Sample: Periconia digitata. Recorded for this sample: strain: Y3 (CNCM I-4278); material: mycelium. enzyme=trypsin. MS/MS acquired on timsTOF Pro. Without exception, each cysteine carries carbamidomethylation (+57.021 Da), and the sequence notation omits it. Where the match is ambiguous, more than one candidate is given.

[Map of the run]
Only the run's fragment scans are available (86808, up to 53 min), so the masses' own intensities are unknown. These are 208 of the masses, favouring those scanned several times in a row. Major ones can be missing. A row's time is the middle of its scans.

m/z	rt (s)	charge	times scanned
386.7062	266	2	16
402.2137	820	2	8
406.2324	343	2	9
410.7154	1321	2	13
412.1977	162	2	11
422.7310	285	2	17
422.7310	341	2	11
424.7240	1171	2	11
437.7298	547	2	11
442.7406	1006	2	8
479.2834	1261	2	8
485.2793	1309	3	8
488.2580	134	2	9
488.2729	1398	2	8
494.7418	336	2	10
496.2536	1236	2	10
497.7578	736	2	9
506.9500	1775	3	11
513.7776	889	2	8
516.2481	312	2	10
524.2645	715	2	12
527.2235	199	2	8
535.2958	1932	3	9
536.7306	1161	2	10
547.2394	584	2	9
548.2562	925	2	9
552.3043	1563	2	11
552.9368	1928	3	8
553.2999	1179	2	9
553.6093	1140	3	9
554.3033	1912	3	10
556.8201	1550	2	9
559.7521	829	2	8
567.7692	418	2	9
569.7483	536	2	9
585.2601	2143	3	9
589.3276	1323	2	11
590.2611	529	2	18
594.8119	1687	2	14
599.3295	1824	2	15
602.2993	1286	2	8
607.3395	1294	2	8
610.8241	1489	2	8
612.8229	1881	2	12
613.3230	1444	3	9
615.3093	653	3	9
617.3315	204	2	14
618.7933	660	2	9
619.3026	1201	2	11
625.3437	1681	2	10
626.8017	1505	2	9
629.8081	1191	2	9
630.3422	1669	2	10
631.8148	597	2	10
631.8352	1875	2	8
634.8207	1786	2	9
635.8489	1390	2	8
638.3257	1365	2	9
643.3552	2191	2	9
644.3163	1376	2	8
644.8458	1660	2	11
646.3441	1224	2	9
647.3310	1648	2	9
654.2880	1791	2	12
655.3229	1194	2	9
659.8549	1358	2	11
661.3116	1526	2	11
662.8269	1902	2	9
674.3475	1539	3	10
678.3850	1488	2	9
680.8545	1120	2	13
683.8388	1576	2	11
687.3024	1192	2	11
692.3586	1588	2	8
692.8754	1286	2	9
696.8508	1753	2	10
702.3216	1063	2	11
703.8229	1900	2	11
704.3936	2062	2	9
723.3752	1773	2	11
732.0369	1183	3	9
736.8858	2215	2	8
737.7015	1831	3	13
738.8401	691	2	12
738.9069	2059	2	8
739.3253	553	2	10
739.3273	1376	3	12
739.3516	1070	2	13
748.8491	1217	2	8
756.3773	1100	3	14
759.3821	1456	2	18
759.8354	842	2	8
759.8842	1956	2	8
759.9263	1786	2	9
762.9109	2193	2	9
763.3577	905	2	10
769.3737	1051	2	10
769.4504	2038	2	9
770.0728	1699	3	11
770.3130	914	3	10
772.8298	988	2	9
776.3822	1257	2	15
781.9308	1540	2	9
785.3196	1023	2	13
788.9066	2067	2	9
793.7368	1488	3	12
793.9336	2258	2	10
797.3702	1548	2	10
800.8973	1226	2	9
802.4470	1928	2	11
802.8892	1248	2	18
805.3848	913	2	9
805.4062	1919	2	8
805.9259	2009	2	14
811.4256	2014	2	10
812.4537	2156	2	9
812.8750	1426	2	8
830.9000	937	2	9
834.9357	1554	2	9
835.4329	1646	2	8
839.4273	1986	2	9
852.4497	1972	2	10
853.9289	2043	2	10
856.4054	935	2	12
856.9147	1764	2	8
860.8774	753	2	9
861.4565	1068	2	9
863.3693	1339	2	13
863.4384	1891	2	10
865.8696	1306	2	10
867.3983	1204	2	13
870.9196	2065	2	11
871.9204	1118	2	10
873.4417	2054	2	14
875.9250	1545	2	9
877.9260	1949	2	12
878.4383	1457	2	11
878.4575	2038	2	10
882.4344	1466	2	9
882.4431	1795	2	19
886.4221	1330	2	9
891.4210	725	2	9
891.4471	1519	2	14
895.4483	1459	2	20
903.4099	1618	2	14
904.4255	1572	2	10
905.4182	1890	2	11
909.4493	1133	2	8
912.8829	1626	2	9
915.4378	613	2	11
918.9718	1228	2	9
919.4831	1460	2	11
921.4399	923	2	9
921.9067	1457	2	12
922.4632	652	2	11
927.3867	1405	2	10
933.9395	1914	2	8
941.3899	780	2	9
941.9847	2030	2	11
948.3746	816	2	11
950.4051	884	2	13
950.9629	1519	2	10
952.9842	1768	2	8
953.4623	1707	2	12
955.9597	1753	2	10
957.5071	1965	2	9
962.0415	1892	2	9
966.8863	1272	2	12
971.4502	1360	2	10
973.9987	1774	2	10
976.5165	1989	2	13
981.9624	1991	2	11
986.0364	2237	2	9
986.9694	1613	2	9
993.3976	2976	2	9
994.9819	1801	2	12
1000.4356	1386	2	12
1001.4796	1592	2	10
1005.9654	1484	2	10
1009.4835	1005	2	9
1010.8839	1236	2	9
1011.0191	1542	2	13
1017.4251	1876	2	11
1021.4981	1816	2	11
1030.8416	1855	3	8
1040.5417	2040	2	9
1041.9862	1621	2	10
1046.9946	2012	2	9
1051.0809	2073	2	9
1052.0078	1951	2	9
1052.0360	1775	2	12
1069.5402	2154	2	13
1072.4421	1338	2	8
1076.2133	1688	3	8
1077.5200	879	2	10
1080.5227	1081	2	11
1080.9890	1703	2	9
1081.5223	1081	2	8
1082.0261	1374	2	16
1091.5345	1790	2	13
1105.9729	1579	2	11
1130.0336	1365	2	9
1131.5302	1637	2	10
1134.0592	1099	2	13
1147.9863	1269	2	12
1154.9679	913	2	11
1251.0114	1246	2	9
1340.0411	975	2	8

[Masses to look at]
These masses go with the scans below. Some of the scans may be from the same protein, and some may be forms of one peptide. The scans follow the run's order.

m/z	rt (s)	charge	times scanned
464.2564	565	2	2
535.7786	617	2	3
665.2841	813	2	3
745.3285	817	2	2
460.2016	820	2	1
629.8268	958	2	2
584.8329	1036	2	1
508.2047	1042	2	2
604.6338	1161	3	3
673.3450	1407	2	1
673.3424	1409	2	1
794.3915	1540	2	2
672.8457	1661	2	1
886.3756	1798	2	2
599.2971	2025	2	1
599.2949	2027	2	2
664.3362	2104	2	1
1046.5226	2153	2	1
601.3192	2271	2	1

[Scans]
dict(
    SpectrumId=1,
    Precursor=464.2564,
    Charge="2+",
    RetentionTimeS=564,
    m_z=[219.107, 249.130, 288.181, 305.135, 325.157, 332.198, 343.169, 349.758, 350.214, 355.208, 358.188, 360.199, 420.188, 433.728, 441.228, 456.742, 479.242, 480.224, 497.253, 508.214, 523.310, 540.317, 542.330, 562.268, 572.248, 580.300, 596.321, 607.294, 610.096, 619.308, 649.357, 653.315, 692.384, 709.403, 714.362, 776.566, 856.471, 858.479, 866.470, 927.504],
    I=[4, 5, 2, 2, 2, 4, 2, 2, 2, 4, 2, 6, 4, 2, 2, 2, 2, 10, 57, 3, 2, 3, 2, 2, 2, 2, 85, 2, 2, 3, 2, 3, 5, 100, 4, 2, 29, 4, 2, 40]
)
Best hit: AFLVHNAR
Certainty: 99%
From: 60S ribosomal protein L32 (PDIGIT_LOCUS14046, A0A9W4UR92)
Interpreted peaks: 709.403: y6, 596.321: y5, 497.253: y4, 927.504: precursor, 856.471: y7, 480.224: y4-NH3, 360.199: y3, 249.130: y4++, 692.384: y6-NH3, 332.198: b3, 355.208: y6++, 350.214: int(LVH), 479.242: y4-H2O, 343.169: y3-NH3

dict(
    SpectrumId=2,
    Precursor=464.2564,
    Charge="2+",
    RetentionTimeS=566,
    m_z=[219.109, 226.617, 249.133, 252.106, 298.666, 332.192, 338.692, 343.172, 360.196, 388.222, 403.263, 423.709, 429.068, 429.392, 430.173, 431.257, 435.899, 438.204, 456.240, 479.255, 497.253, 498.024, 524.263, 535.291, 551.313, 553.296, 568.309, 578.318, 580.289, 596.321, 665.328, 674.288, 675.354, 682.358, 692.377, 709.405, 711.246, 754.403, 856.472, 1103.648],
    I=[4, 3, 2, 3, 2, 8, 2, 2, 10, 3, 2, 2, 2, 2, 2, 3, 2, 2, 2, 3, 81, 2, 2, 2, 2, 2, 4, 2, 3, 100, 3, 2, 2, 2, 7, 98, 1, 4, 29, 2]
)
The same precursor as scan 1 and at about the same time. Recurring here: that scan's b3, y3, y4, y4++, y5, y6 and y7.
Best hit: AFLVHNAR
Certainty: 99%
From: 60S ribosomal protein L32 (PDIGIT_LOCUS14046, A0A9W4UR92)
Interpreted peaks: 596.321: y5, 709.405: y6, 497.253: y4, 856.472: y7, 360.196: y3, 332.192: b3, 692.377: y6-NH3, 219.109: b2, 568.309: b5, 665.328: b6-NH3, 252.106: int(HN), 431.257: b4, 298.666: y5++, 249.133: y4++, 343.172: y3-NH3, 682.358: b6

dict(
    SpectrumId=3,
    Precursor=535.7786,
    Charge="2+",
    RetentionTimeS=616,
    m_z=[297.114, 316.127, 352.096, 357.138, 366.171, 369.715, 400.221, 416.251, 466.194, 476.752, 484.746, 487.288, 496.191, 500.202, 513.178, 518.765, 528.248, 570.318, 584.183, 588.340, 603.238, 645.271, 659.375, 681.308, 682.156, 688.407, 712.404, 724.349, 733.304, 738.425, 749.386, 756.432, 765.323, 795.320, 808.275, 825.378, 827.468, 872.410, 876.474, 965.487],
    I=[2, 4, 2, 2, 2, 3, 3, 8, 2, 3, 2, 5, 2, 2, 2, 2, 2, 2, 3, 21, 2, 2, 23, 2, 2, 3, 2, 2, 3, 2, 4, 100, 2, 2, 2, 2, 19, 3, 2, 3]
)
Best hit: ENAPATAAVAR
Certainty: 90%
From: Uncharacterized protein (PDIGIT_LOCUS13478, A0A9W4UTY8)
Interpreted peaks: 756.432: y8, 659.375: y7, 588.340: y6, 827.468: y9, 369.715: y8-H2O++, 466.194: b5-NH3, 297.114: b3-H2O, 738.425: y8-H2O

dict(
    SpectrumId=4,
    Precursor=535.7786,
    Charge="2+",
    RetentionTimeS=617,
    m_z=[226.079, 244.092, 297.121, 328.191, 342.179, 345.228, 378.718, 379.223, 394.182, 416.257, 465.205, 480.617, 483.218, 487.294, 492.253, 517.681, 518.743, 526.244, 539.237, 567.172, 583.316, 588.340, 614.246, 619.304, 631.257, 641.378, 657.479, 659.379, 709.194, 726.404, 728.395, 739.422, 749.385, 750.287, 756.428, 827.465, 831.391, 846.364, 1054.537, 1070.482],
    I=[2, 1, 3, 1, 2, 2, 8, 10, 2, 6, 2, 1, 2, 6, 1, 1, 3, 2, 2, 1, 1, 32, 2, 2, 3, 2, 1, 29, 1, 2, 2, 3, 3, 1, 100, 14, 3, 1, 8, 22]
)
The same precursor as scan 3 and at about the same time. The peaks in common include scan 3's y6, y7, y8 and y9.
Best hit: ENAPATAAVAR
Certainty: 99%
From: Uncharacterized protein (PDIGIT_LOCUS13478, A0A9W4UTY8)
Interpreted peaks: 756.428: y8, 588.340: y6, 659.379: y7, 827.465: y9, 378.718: y8++, 416.257: y4, 487.294: y5, 465.205: b5-H2O, 226.079: b2-H2O, 483.218: b5, 328.191: y3-NH3, 244.092: b2

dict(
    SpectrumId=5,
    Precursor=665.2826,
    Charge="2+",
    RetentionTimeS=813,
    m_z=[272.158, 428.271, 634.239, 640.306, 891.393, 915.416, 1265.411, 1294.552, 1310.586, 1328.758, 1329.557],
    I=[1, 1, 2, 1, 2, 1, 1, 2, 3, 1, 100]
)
Best hit: not identified

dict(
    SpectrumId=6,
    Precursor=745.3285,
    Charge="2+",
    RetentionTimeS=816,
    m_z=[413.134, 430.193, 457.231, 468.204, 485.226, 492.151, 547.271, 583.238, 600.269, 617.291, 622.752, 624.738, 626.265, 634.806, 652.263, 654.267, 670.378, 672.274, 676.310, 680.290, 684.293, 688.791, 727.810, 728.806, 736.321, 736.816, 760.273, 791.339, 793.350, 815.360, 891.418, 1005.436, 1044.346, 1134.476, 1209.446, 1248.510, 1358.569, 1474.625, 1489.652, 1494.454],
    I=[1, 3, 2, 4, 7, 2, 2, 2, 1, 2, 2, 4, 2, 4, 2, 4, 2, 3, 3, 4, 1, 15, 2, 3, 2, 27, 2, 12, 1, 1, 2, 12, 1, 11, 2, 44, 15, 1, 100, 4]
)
Best hit: LQNEDVDEDDAVK
Certainty: 99%
From: DUF7721 domain-containing protein (PDIGIT_LOCUS1801, A0A9W4U2K2)
Interpreted peaks: 1489.652: precursor, 1248.510: y11, 736.816: precursor-NH3++, 1358.569: y12-H2O, 688.791: y12++, 791.339: y7, 1005.436: y9, 1134.476: y10, 485.226: b4, 468.204: b4-NH3, 676.310: y6, 547.271: y5, 736.321: precursor-H2O++, 583.238: b5-NH3, 600.269: b5

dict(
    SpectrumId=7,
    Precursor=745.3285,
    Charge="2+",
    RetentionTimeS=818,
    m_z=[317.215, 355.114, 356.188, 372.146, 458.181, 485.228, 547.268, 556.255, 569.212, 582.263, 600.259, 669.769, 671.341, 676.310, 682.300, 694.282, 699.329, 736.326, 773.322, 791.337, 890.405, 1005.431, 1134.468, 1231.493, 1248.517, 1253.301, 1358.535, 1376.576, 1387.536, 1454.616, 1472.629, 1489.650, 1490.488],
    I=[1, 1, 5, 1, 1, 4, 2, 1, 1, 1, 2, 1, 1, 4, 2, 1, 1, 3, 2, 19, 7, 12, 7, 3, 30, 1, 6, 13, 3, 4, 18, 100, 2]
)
The same precursor as scan 6 and at about the same time. Recurring here: that scan's b4, b5, y5, y6, y7, y9, y10 and y11.
Best hit: LQNEDVDEDDAVK
Certainty: 99%
From: DUF7721 domain-containing protein (PDIGIT_LOCUS1801, A0A9W4U2K2)
Interpreted peaks: 1489.650: precursor, 1248.517: y11, 791.337: y7, 1376.576: y12, 1005.431: y9, 890.405: y8, 1134.468: y10, 356.188: b3, 485.228: b4, 676.310: y6, 736.326: precursor-H2O++, 1231.493: y11-NH3, 682.300: b6-NH3, 547.268: y5, 773.322: y7-H2O, 600.259: b5, 372.146: int(QNE), 699.329: b6, 317.215: y3

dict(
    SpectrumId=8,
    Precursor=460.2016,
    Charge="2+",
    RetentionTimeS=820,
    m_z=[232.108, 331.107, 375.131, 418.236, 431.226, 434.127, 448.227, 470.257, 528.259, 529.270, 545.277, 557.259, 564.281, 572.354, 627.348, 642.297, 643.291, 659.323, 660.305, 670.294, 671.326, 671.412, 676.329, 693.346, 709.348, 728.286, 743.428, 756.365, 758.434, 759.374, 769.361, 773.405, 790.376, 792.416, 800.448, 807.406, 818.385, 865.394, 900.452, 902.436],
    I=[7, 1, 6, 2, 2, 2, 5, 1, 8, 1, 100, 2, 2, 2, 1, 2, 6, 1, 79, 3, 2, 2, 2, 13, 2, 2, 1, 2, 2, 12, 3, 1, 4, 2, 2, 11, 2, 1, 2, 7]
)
Best hit: CVDPSWR
Certainty: 99%
From: 60S ribosomal protein L32 (PDIGIT_LOCUS14046, A0A9W4UR92)
Interpreted peaks: 545.277: y4, 660.305: y5, 759.374: y6, 232.108: a2, 375.131: b3, 448.227: y3, 642.297: y5-H2O

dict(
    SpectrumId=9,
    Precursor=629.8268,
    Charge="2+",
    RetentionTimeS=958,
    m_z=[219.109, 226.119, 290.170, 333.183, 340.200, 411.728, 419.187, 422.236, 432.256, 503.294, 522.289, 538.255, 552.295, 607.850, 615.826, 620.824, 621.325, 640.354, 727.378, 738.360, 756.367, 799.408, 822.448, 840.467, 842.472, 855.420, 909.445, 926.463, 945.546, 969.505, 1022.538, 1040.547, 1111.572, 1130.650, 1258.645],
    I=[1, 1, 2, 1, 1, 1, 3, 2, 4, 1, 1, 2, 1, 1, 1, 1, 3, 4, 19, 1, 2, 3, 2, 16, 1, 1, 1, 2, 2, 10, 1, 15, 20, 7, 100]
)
Best hit: FAAEISHAVSAR
Certainty: 99%
From: 60S ribosomal protein L32 (PDIGIT_LOCUS14046, A0A9W4UR92)
Interpreted peaks: 1258.645: precursor, 1111.572: y11, 727.378: y7, 840.467: y8, 1040.547: y10, 969.505: y9, 640.354: y6, 432.256: y4, 419.187: b4, 621.325: precursor-NH3++, 926.463: b9, 756.367: b7, 822.448: y8-H2O, 620.824: precursor-H2O++, 1022.538: y10-H2O, 411.728: y8-H2O++, 738.360: b7-H2O, 503.294: y5, 219.109: b2, 333.183: y3

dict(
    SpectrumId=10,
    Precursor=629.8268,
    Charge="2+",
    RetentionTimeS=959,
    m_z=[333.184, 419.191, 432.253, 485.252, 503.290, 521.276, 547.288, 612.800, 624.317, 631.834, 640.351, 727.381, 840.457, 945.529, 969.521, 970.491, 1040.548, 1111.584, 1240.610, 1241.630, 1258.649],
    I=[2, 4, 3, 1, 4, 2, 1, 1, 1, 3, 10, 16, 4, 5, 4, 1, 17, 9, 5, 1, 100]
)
The same precursor as scan 9 and at about the same time. The peaks in common include scan 9's y4, y5, y6, y7, y8, y9, y10 and y11.
Best hit: FAAEISHAVSAR
Certainty: 99%
From: 60S ribosomal protein L32 (PDIGIT_LOCUS14046, A0A9W4UR92)
Interpreted peaks: 1258.649: precursor, 1040.548: y10, 727.381: y7, 640.351: y6, 1111.584: y11, 419.191: b4, 503.290: y5, 969.521: y9, 840.457: y8, 432.253: y4, 333.184: y3, 485.252: y9++, 547.288: y11-H2O++

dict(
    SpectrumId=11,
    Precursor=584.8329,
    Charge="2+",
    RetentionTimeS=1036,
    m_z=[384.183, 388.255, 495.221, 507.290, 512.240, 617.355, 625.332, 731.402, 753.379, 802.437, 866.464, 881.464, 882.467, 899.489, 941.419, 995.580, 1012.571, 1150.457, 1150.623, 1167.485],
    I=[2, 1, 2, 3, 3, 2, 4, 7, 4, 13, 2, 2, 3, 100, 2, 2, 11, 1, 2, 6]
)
Best hit: GVLPANTQIQK
Certainty: 99%
From: DNA polymerase epsilon subunit D (PDIGIT_LOCUS941, A0A9W4U1Z0)
Interpreted peaks: 899.489: y8, 802.437: y7, 1012.571: y9, 731.402: y6, 882.467: y8-NH3, 512.240: int(PANTQ), 617.355: y5, 384.183: int(PANT), 388.255: y3

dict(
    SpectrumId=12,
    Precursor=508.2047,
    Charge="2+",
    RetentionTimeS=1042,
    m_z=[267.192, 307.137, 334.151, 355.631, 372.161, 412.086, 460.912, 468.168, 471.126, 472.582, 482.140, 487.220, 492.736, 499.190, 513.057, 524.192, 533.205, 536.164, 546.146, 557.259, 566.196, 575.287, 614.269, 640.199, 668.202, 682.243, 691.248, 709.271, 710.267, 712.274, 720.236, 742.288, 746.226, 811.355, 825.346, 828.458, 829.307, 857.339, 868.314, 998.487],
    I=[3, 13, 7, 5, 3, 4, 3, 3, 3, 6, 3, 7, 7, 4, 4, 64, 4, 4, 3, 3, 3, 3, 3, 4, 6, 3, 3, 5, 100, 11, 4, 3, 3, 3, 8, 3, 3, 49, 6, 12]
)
Best hit: GTFWGCCK
Certainty: 98%
From: Uncharacterized protein (PDIGIT_LOCUS13478, A0A9W4UTY8)
Interpreted peaks: 710.267: y5, 524.192: y4, 857.339: y6, 709.271: b6

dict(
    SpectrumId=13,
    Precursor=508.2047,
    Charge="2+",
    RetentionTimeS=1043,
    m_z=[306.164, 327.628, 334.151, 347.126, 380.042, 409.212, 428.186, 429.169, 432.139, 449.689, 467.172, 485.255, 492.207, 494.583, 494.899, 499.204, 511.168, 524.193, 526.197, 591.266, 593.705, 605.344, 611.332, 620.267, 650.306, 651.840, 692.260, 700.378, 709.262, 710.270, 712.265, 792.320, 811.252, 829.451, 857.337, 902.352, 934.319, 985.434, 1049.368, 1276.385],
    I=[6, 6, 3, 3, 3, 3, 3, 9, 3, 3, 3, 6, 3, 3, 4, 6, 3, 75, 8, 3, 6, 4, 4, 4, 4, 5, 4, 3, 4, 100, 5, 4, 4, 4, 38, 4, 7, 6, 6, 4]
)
Same precursor as scan 12 and at about the same time. The peaks in common include scan 12's b6, y4, y5 and y6.
Best hit: GTFWGCCK
Certainty: 98%
From: Uncharacterized protein (PDIGIT_LOCUS13478, A0A9W4UTY8)
Interpreted peaks: 710.270: y5, 524.193: y4, 857.337: y6, 429.169: y6++, 499.204: precursor-H2O++, 709.262: b6, 347.126: y5-NH3++, 334.151: int(FW), 467.172: y3

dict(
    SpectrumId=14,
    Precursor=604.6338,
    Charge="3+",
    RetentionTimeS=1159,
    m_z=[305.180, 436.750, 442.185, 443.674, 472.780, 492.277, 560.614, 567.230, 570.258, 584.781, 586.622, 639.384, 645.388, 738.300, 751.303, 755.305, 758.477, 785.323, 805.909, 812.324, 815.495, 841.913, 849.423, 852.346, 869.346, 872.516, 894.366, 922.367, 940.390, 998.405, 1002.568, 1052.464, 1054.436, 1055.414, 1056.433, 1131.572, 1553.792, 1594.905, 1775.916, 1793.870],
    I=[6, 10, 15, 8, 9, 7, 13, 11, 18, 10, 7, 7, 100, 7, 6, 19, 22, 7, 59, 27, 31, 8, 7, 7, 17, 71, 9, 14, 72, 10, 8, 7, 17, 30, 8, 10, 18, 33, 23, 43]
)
Best hit: GGSGGGHTGSGGAGGLLNLASK
Certainty: 99%
From: DUF7721 domain-containing protein (PDIGIT_LOCUS1801, A0A9W4U2K2)
Interpreted peaks: 645.388: y6, 940.390: b13, 872.516: y9, 805.909: y19++, 815.495: y8, 812.324: b11, 758.477: y7, 755.305: b10, 1553.792: y18, 1054.436: b15, 869.346: b12, 922.367: b13-H2O, 849.423: y20++, 492.277: y11-NH3++, 305.180: y3

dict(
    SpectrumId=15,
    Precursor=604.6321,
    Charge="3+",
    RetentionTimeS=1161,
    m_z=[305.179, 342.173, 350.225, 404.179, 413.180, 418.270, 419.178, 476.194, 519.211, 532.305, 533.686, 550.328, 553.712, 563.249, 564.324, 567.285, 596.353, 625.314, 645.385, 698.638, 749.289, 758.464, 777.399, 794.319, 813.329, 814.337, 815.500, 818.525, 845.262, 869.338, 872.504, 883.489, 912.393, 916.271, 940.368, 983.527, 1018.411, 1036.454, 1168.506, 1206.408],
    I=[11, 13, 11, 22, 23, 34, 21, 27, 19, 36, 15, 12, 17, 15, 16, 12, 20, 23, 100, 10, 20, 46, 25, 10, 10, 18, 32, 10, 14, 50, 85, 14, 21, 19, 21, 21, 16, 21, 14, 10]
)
The same precursor as scan 14 and at about the same time. Recurring here: that scan's b12, y3, y6, y7, y8 and y9.
Best hit: GGSGGGHTGSGGAGGLLNLASK
Certainty: 90%
From: DUF7721 domain-containing protein (PDIGIT_LOCUS1801, A0A9W4U2K2)
Interpreted peaks: 645.385: y6, 872.504: y9, 869.338: b12, 758.464: y7, 532.305: y5, 418.270: y4, 815.500: y8, 777.399: y18++, 983.527: y11-NH3, 940.368: b13, 305.179: y3, 794.319: b11-H2O

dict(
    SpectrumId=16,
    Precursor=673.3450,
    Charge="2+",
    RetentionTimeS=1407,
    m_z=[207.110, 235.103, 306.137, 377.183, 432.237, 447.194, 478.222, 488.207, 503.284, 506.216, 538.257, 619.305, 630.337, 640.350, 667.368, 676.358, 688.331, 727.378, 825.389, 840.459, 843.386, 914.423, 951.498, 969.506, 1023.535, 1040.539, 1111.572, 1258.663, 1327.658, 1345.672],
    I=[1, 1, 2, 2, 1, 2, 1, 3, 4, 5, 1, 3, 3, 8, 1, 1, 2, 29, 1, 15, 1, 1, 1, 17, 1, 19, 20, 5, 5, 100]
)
Compared with scan 9, this peptide measures about 87.04 Da heavier. Shared peaks include scan 9's y5, y6, y7, y8, y9, y10 and y11. Moved by the same mass: that scan's b2 to 306.137 (b3 here), b4 to 506.216 (b5 here), b7 to 843.386 (b8 here).
Best hit: SFAAEISHAVSAR
Certainty: 99%
From: 60S ribosomal protein L32 (PDIGIT_LOCUS14046, A0A9W4UR92)
Interpreted peaks: 1345.672: precursor, 727.378: y7, 1111.572: y11, 1040.539: y10, 969.506: y9, 840.459: y8, 640.350: y6, 506.216: b5, 1258.663: y12, 503.284: y5, 488.207: b5-H2O, 619.305: b6, 306.137: b3, 377.183: b4, 688.331: b7-H2O, 825.389: b8-H2O, 914.423: b9, 951.498: y9-H2O, 207.110: a2, 235.103: b2, 478.222: a5, 1023.535: y10-NH3, 843.386: b8

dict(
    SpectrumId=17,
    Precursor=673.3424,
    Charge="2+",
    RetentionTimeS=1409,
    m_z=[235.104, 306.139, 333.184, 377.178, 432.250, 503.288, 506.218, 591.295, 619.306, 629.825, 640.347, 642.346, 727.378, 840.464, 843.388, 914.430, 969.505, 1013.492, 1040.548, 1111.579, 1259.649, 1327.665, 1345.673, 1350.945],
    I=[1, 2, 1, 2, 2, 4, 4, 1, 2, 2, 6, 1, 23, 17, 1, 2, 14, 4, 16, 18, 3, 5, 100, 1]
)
Same precursor as scan 16 and at about the same time. Shared peaks include scan 16's b9, y5, y6, y7, y8, y9, y10 and y11.
Best hit: SFAAEISHAVSAR
Certainty: 99%
From: 60S ribosomal protein L32 (PDIGIT_LOCUS14046, A0A9W4UR92)
Interpreted peaks: 1345.673: precursor, 727.378: y7, 1111.579: y11, 840.464: y8, 1040.548: y10, 969.505: y9, 640.347: y6, 506.218: b5, 503.288: y5, 1013.492: b10, 377.178: b4, 914.430: b9, 629.825: y12++, 432.250: y4, 306.139: b3, 619.306: b6, 333.184: y3, 843.388: b8, 235.104: b2

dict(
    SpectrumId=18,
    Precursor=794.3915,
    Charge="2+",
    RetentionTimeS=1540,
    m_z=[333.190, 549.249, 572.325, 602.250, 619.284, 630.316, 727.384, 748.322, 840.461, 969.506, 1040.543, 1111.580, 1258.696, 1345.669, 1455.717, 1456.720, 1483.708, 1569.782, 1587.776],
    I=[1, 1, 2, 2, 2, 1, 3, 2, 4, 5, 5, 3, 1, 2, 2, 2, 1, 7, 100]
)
Against scan 16, the neutral mass is about 242.09 Da heavier. Shared peaks include that scan's y7, y8, y9, y10 and y11. Shifted by that mass: that scan's b4 to 619.284 (b6 here), b5 to 748.322 (b7 here).
Best hit: NQSFAAEISHAVSAR
Certainty: 99%
From: 60S ribosomal protein L32 (PDIGIT_LOCUS14046, A0A9W4UR92)
Interpreted peaks: 1587.776: precursor, 1040.543: y10, 969.506: y9, 840.461: y8, 1111.580: y11, 727.384: y7, 1345.669: y13, 1456.720: y14-NH3, 1455.717: y14-H2O, 748.322: b7, 602.250: b6-NH3, 619.284: b6, 333.190: y3

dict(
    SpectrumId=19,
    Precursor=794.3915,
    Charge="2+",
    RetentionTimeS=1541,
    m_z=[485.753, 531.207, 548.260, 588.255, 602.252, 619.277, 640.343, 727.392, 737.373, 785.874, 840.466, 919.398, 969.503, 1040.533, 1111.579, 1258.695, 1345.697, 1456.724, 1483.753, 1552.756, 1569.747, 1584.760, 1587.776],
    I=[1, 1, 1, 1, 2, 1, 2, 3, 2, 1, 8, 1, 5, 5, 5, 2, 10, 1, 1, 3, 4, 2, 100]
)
Same precursor as scan 18 and at about the same time. Shared peaks include scan 18's b6, y7, y8, y9, y10, y11 and y13.
Best hit: NQSFAAEISHAVSAR
Certainty: 99%
From: 60S ribosomal protein L32 (PDIGIT_LOCUS14046, A0A9W4UR92)
Interpreted peaks: 1587.776: precursor, 1345.697: y13, 840.466: y8, 1111.579: y11, 969.503: y9, 1040.533: y10, 727.392: y7, 602.252: b6-NH3, 737.373: y14++, 640.343: y6, 619.277: b6, 785.874: precursor-NH3++, 1456.724: y14-NH3, 531.207: b5-NH3

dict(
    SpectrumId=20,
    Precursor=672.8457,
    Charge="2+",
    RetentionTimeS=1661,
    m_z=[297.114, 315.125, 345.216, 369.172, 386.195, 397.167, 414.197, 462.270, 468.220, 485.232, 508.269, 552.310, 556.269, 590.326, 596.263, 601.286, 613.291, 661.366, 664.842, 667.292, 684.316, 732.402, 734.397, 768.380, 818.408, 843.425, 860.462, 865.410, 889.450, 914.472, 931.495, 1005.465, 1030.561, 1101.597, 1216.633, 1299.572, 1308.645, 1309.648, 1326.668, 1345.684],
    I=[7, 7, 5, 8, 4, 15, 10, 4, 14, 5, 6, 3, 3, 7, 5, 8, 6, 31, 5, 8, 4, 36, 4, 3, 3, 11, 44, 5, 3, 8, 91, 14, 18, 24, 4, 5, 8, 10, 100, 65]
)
Best hit: QDAVAQAAQMALK
Certainty: 99%
From: DUF7721 domain-containing protein (PDIGIT_LOCUS1801, A0A9W4U2K2)
Interpreted peaks: 931.495: y9, 860.462: y8, 732.402: y7, 661.366: y6, 1101.597: y11, 1030.561: y10, 397.167: b4-NH3, 843.425: y8-NH3, 414.197: b4, 914.472: y9-NH3, 667.292: b7-NH3, 590.326: y5, 297.114: b3-H2O, 315.125: b3, 613.291: b6, 865.410: b9-H2O, 596.263: b6-NH3, 485.232: b5, 1216.633: y12, 684.316: b7, 462.270: y4

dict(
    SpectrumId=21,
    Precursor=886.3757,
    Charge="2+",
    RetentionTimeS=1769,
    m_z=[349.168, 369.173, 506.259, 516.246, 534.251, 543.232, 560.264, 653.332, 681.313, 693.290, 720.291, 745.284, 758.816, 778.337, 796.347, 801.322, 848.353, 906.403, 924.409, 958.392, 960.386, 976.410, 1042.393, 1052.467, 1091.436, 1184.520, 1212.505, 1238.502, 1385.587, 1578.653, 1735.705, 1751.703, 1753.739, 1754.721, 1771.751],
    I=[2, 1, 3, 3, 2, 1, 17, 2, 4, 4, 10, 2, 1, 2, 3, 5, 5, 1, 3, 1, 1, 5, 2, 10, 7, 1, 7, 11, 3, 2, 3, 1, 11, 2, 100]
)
Best hit: GLSEFFDQQCPNDSK
Certainty: 99%
From: Uncharacterized protein (PDIGIT_LOCUS13478, A0A9W4UTY8)
Interpreted peaks: 1771.751: precursor, 560.264: y5, 1238.502: y10, 1052.467: b9, 720.291: y6, 1091.436: y9, 1212.505: b10, 848.353: y7, 976.410: y8, 801.322: y13++, 693.290: y11++, 681.313: b6, 924.409: b8, 516.246: b5-H2O, 1385.587: y11, 506.259: a5, 796.347: b7, 534.251: b5, 778.337: b7-H2O, 349.168: y3, 369.173: b4-H2O, 906.403: b8-H2O, 543.232: y5-NH3, 958.392: y8-H2O

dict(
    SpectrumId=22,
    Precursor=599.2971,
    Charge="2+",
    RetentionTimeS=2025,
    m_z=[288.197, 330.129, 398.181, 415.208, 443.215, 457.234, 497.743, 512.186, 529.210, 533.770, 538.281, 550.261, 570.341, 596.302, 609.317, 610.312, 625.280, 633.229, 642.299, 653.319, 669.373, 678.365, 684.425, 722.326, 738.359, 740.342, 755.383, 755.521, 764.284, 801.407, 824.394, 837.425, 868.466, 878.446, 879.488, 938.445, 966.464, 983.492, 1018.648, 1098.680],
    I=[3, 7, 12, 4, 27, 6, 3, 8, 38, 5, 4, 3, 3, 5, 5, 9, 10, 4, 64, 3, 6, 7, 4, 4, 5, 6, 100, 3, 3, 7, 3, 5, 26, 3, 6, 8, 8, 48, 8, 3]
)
Best hit: DVDLLLMHNQ
Certainty: 99%
From: 60S ribosomal protein L32 (PDIGIT_LOCUS14046, A0A9W4UR92)
Interpreted peaks: 755.383: y6, 642.299: y5, 983.492: y8, 529.210: y4, 443.215: b4, 868.466: y7, 398.181: y3, 625.280: y5-NH3, 966.464: y8-NH3, 512.186: y4-NH3, 330.129: b3, 669.373: b6, 738.359: y6-NH3, 538.281: b5-H2O

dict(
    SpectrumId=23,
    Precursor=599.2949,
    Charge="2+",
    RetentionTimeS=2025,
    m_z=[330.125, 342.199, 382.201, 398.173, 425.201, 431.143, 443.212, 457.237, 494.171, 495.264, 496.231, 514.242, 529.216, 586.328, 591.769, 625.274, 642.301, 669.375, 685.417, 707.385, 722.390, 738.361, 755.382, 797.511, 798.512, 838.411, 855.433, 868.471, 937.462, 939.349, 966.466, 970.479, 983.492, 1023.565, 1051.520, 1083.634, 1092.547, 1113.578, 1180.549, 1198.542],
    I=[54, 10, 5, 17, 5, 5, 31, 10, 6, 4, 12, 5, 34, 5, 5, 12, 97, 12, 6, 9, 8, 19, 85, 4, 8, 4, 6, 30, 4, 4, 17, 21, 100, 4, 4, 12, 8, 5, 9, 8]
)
The same precursor as scan 22 and at about the same time. Shared peaks include that scan's b4, b6, y3, y4, y5, y6, y7 and y8.
Best hit: DVDLLLMHNQ
Certainty: 99%
From: 60S ribosomal protein L32 (PDIGIT_LOCUS14046, A0A9W4UR92)
Interpreted peaks: 983.492: y8, 642.301: y5, 755.382: y6, 330.125: b3, 529.216: y4, 443.212: b4, 868.471: y7, 738.361: y6-NH3, 966.466: y8-NH3, 398.173: y3, 669.375: b6, 625.274: y5-NH3, 496.231: int(LMHN), 342.199: int(DLL), 425.201: b4-H2O, 1051.520: b9, 937.462: b8

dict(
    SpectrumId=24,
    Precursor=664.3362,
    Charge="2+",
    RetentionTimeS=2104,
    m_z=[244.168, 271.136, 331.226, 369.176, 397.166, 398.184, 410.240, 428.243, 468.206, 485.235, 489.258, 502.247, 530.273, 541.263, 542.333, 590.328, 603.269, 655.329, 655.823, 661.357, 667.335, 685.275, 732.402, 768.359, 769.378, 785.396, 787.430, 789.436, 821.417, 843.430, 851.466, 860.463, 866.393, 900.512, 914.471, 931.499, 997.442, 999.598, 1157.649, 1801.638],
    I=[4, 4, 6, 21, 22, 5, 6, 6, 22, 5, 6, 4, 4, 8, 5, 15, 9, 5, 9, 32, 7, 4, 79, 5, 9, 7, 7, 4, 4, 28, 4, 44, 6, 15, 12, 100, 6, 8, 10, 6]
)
Compared with scan 20, this peptide measures about 17.02 Da lighter. Shared peaks include that scan's y5, y6, y7, y8 and y9. Shifted by that mass: scan 20's b5 to 468.206.
Best hit: (pyro)-QDAVAQAAQMALK
Certainty: 99%
From: DUF7721 domain-containing protein (PDIGIT_LOCUS1801, A0A9W4U2K2)
Interpreted peaks: 931.499: y9, 732.402: y7, 860.463: y8, 661.357: y6, 843.430: y8-NH3, 397.166: b4, 468.206: b5, 369.176: a4, 590.328: y5, 914.471: y9-NH3, 655.823: precursor-NH3++, 331.226: y3, 997.442: b10, 866.393: b9, 655.329: precursor-H2O++, 271.136: int(AQA)

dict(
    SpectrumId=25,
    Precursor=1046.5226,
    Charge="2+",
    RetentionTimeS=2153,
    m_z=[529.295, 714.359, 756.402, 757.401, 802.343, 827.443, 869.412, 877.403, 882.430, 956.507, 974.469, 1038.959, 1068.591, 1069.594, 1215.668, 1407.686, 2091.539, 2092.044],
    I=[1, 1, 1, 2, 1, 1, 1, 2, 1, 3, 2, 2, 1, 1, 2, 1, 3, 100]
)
Best hit: IGLAMAQAAQLFDQQSSQGK
Certainty: 90%
From: DUF7721 domain-containing protein (PDIGIT_LOCUS1801, A0A9W4U2K2)
Interpreted peaks: 2092.044: precursor, 877.403: y8, 1215.668: b12, 827.443: b9, 869.412: y16++, 756.402: b8, 1069.594: b11 isotope, 1068.591: b11, 1407.686: y13

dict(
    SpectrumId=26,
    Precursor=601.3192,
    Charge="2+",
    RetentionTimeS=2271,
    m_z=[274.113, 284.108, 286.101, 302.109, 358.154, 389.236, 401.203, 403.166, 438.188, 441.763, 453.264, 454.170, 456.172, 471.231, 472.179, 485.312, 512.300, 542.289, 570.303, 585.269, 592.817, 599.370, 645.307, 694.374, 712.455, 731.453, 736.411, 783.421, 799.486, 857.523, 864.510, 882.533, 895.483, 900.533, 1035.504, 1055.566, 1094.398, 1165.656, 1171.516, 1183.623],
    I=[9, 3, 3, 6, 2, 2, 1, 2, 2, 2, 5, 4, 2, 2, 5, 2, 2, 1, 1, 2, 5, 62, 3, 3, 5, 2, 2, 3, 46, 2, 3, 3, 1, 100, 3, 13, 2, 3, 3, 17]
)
Best hit: DWTSIPLLEK
Certainty: 99%
From: AB hydrolase-1 domain-containing protein (PDIGIT_LOCUS2138, A0A9W4U378)
Interpreted peaks: 900.533: y8, 599.370: y5, 799.486: y7, 274.113: a2, 302.109: b2, 472.179: b4-H2O, 712.455: y6, 453.264: int(PLLE), 441.763: y8-H2O++, 389.236: y3

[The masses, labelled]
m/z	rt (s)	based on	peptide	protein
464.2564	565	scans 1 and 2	AFLVHNAR	60S ribosomal protein L32 (A0A9W4UR92)
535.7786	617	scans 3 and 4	ENAPATAAVAR	Uncharacterized protein (A0A9W4UTY8)
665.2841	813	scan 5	unlabelled	-
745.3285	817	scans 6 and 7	LQNEDVDEDDAVK	DUF7721 domain-containing protein (A0A9W4U2K2)
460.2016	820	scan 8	CVDPSWR	60S ribosomal protein L32 (A0A9W4UR92)
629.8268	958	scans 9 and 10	FAAEISHAVSAR	60S ribosomal protein L32 (A0A9W4UR92)
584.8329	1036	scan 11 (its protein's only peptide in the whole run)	GVLPANTQIQK	DNA polymerase epsilon subunit D (A0A9W4U1Z0) (rests on one peptide)
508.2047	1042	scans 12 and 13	GTFWGCCK	Uncharacterized protein (A0A9W4UTY8)
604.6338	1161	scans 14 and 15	GGSGGGHTGSGGAGGLLNLASK	DUF7721 domain-containing protein (A0A9W4U2K2)
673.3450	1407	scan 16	SFAAEISHAVSAR	60S ribosomal protein L32 (A0A9W4UR92)
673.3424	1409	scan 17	SFAAEISHAVSAR	60S ribosomal protein L32 (A0A9W4UR92)
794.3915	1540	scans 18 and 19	NQSFAAEISHAVSAR	60S ribosomal protein L32 (A0A9W4UR92)
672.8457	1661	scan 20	QDAVAQAAQMALK	DUF7721 domain-containing protein (A0A9W4U2K2)
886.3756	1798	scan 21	GLSEFFDQQCPNDSK	Uncharacterized protein (A0A9W4UTY8)
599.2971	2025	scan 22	DVDLLLMHNQ	60S ribosomal protein L32 (A0A9W4UR92)
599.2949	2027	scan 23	DVDLLLMHNQ	60S ribosomal protein L32 (A0A9W4UR92)
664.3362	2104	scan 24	(pyro)-QDAVAQAAQMALK	DUF7721 domain-containing protein (A0A9W4U2K2)
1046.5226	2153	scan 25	IGLAMAQAAQLFDQQSSQGK	DUF7721 domain-containing protein (A0A9W4U2K2)
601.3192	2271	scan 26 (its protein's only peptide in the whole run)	DWTSIPLLEK	AB hydrolase-1 domain-containing protein (A0A9W4U378) (rests on one peptide)

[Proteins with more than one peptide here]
- Scans 1, 2, 8, 9, 10, 16, 17, 18, 19, 22 and 23: 6 peptides of 60S ribosomal protein L32 (PDIGIT_LOCUS14046, A0A9W4UR92). These scans cover residues 89-95 and 135-165 of its 192 residues.
- Scans 3, 4, 12, 13 and 21: 3 peptides of Uncharacterized protein (PDIGIT_LOCUS13478, A0A9W4UTY8). These scans cover residues 10-24, 92-99 and 184-194 of its 321 residues.
- Scans 6, 7, 14, 15, 20, 24 and 25: 4 peptides of DUF7721 domain-containing protein (PDIGIT_LOCUS1801, A0A9W4U2K2). These scans cover residues 230-242, 290-309, 317-329 and 334-355 of its 358 residues.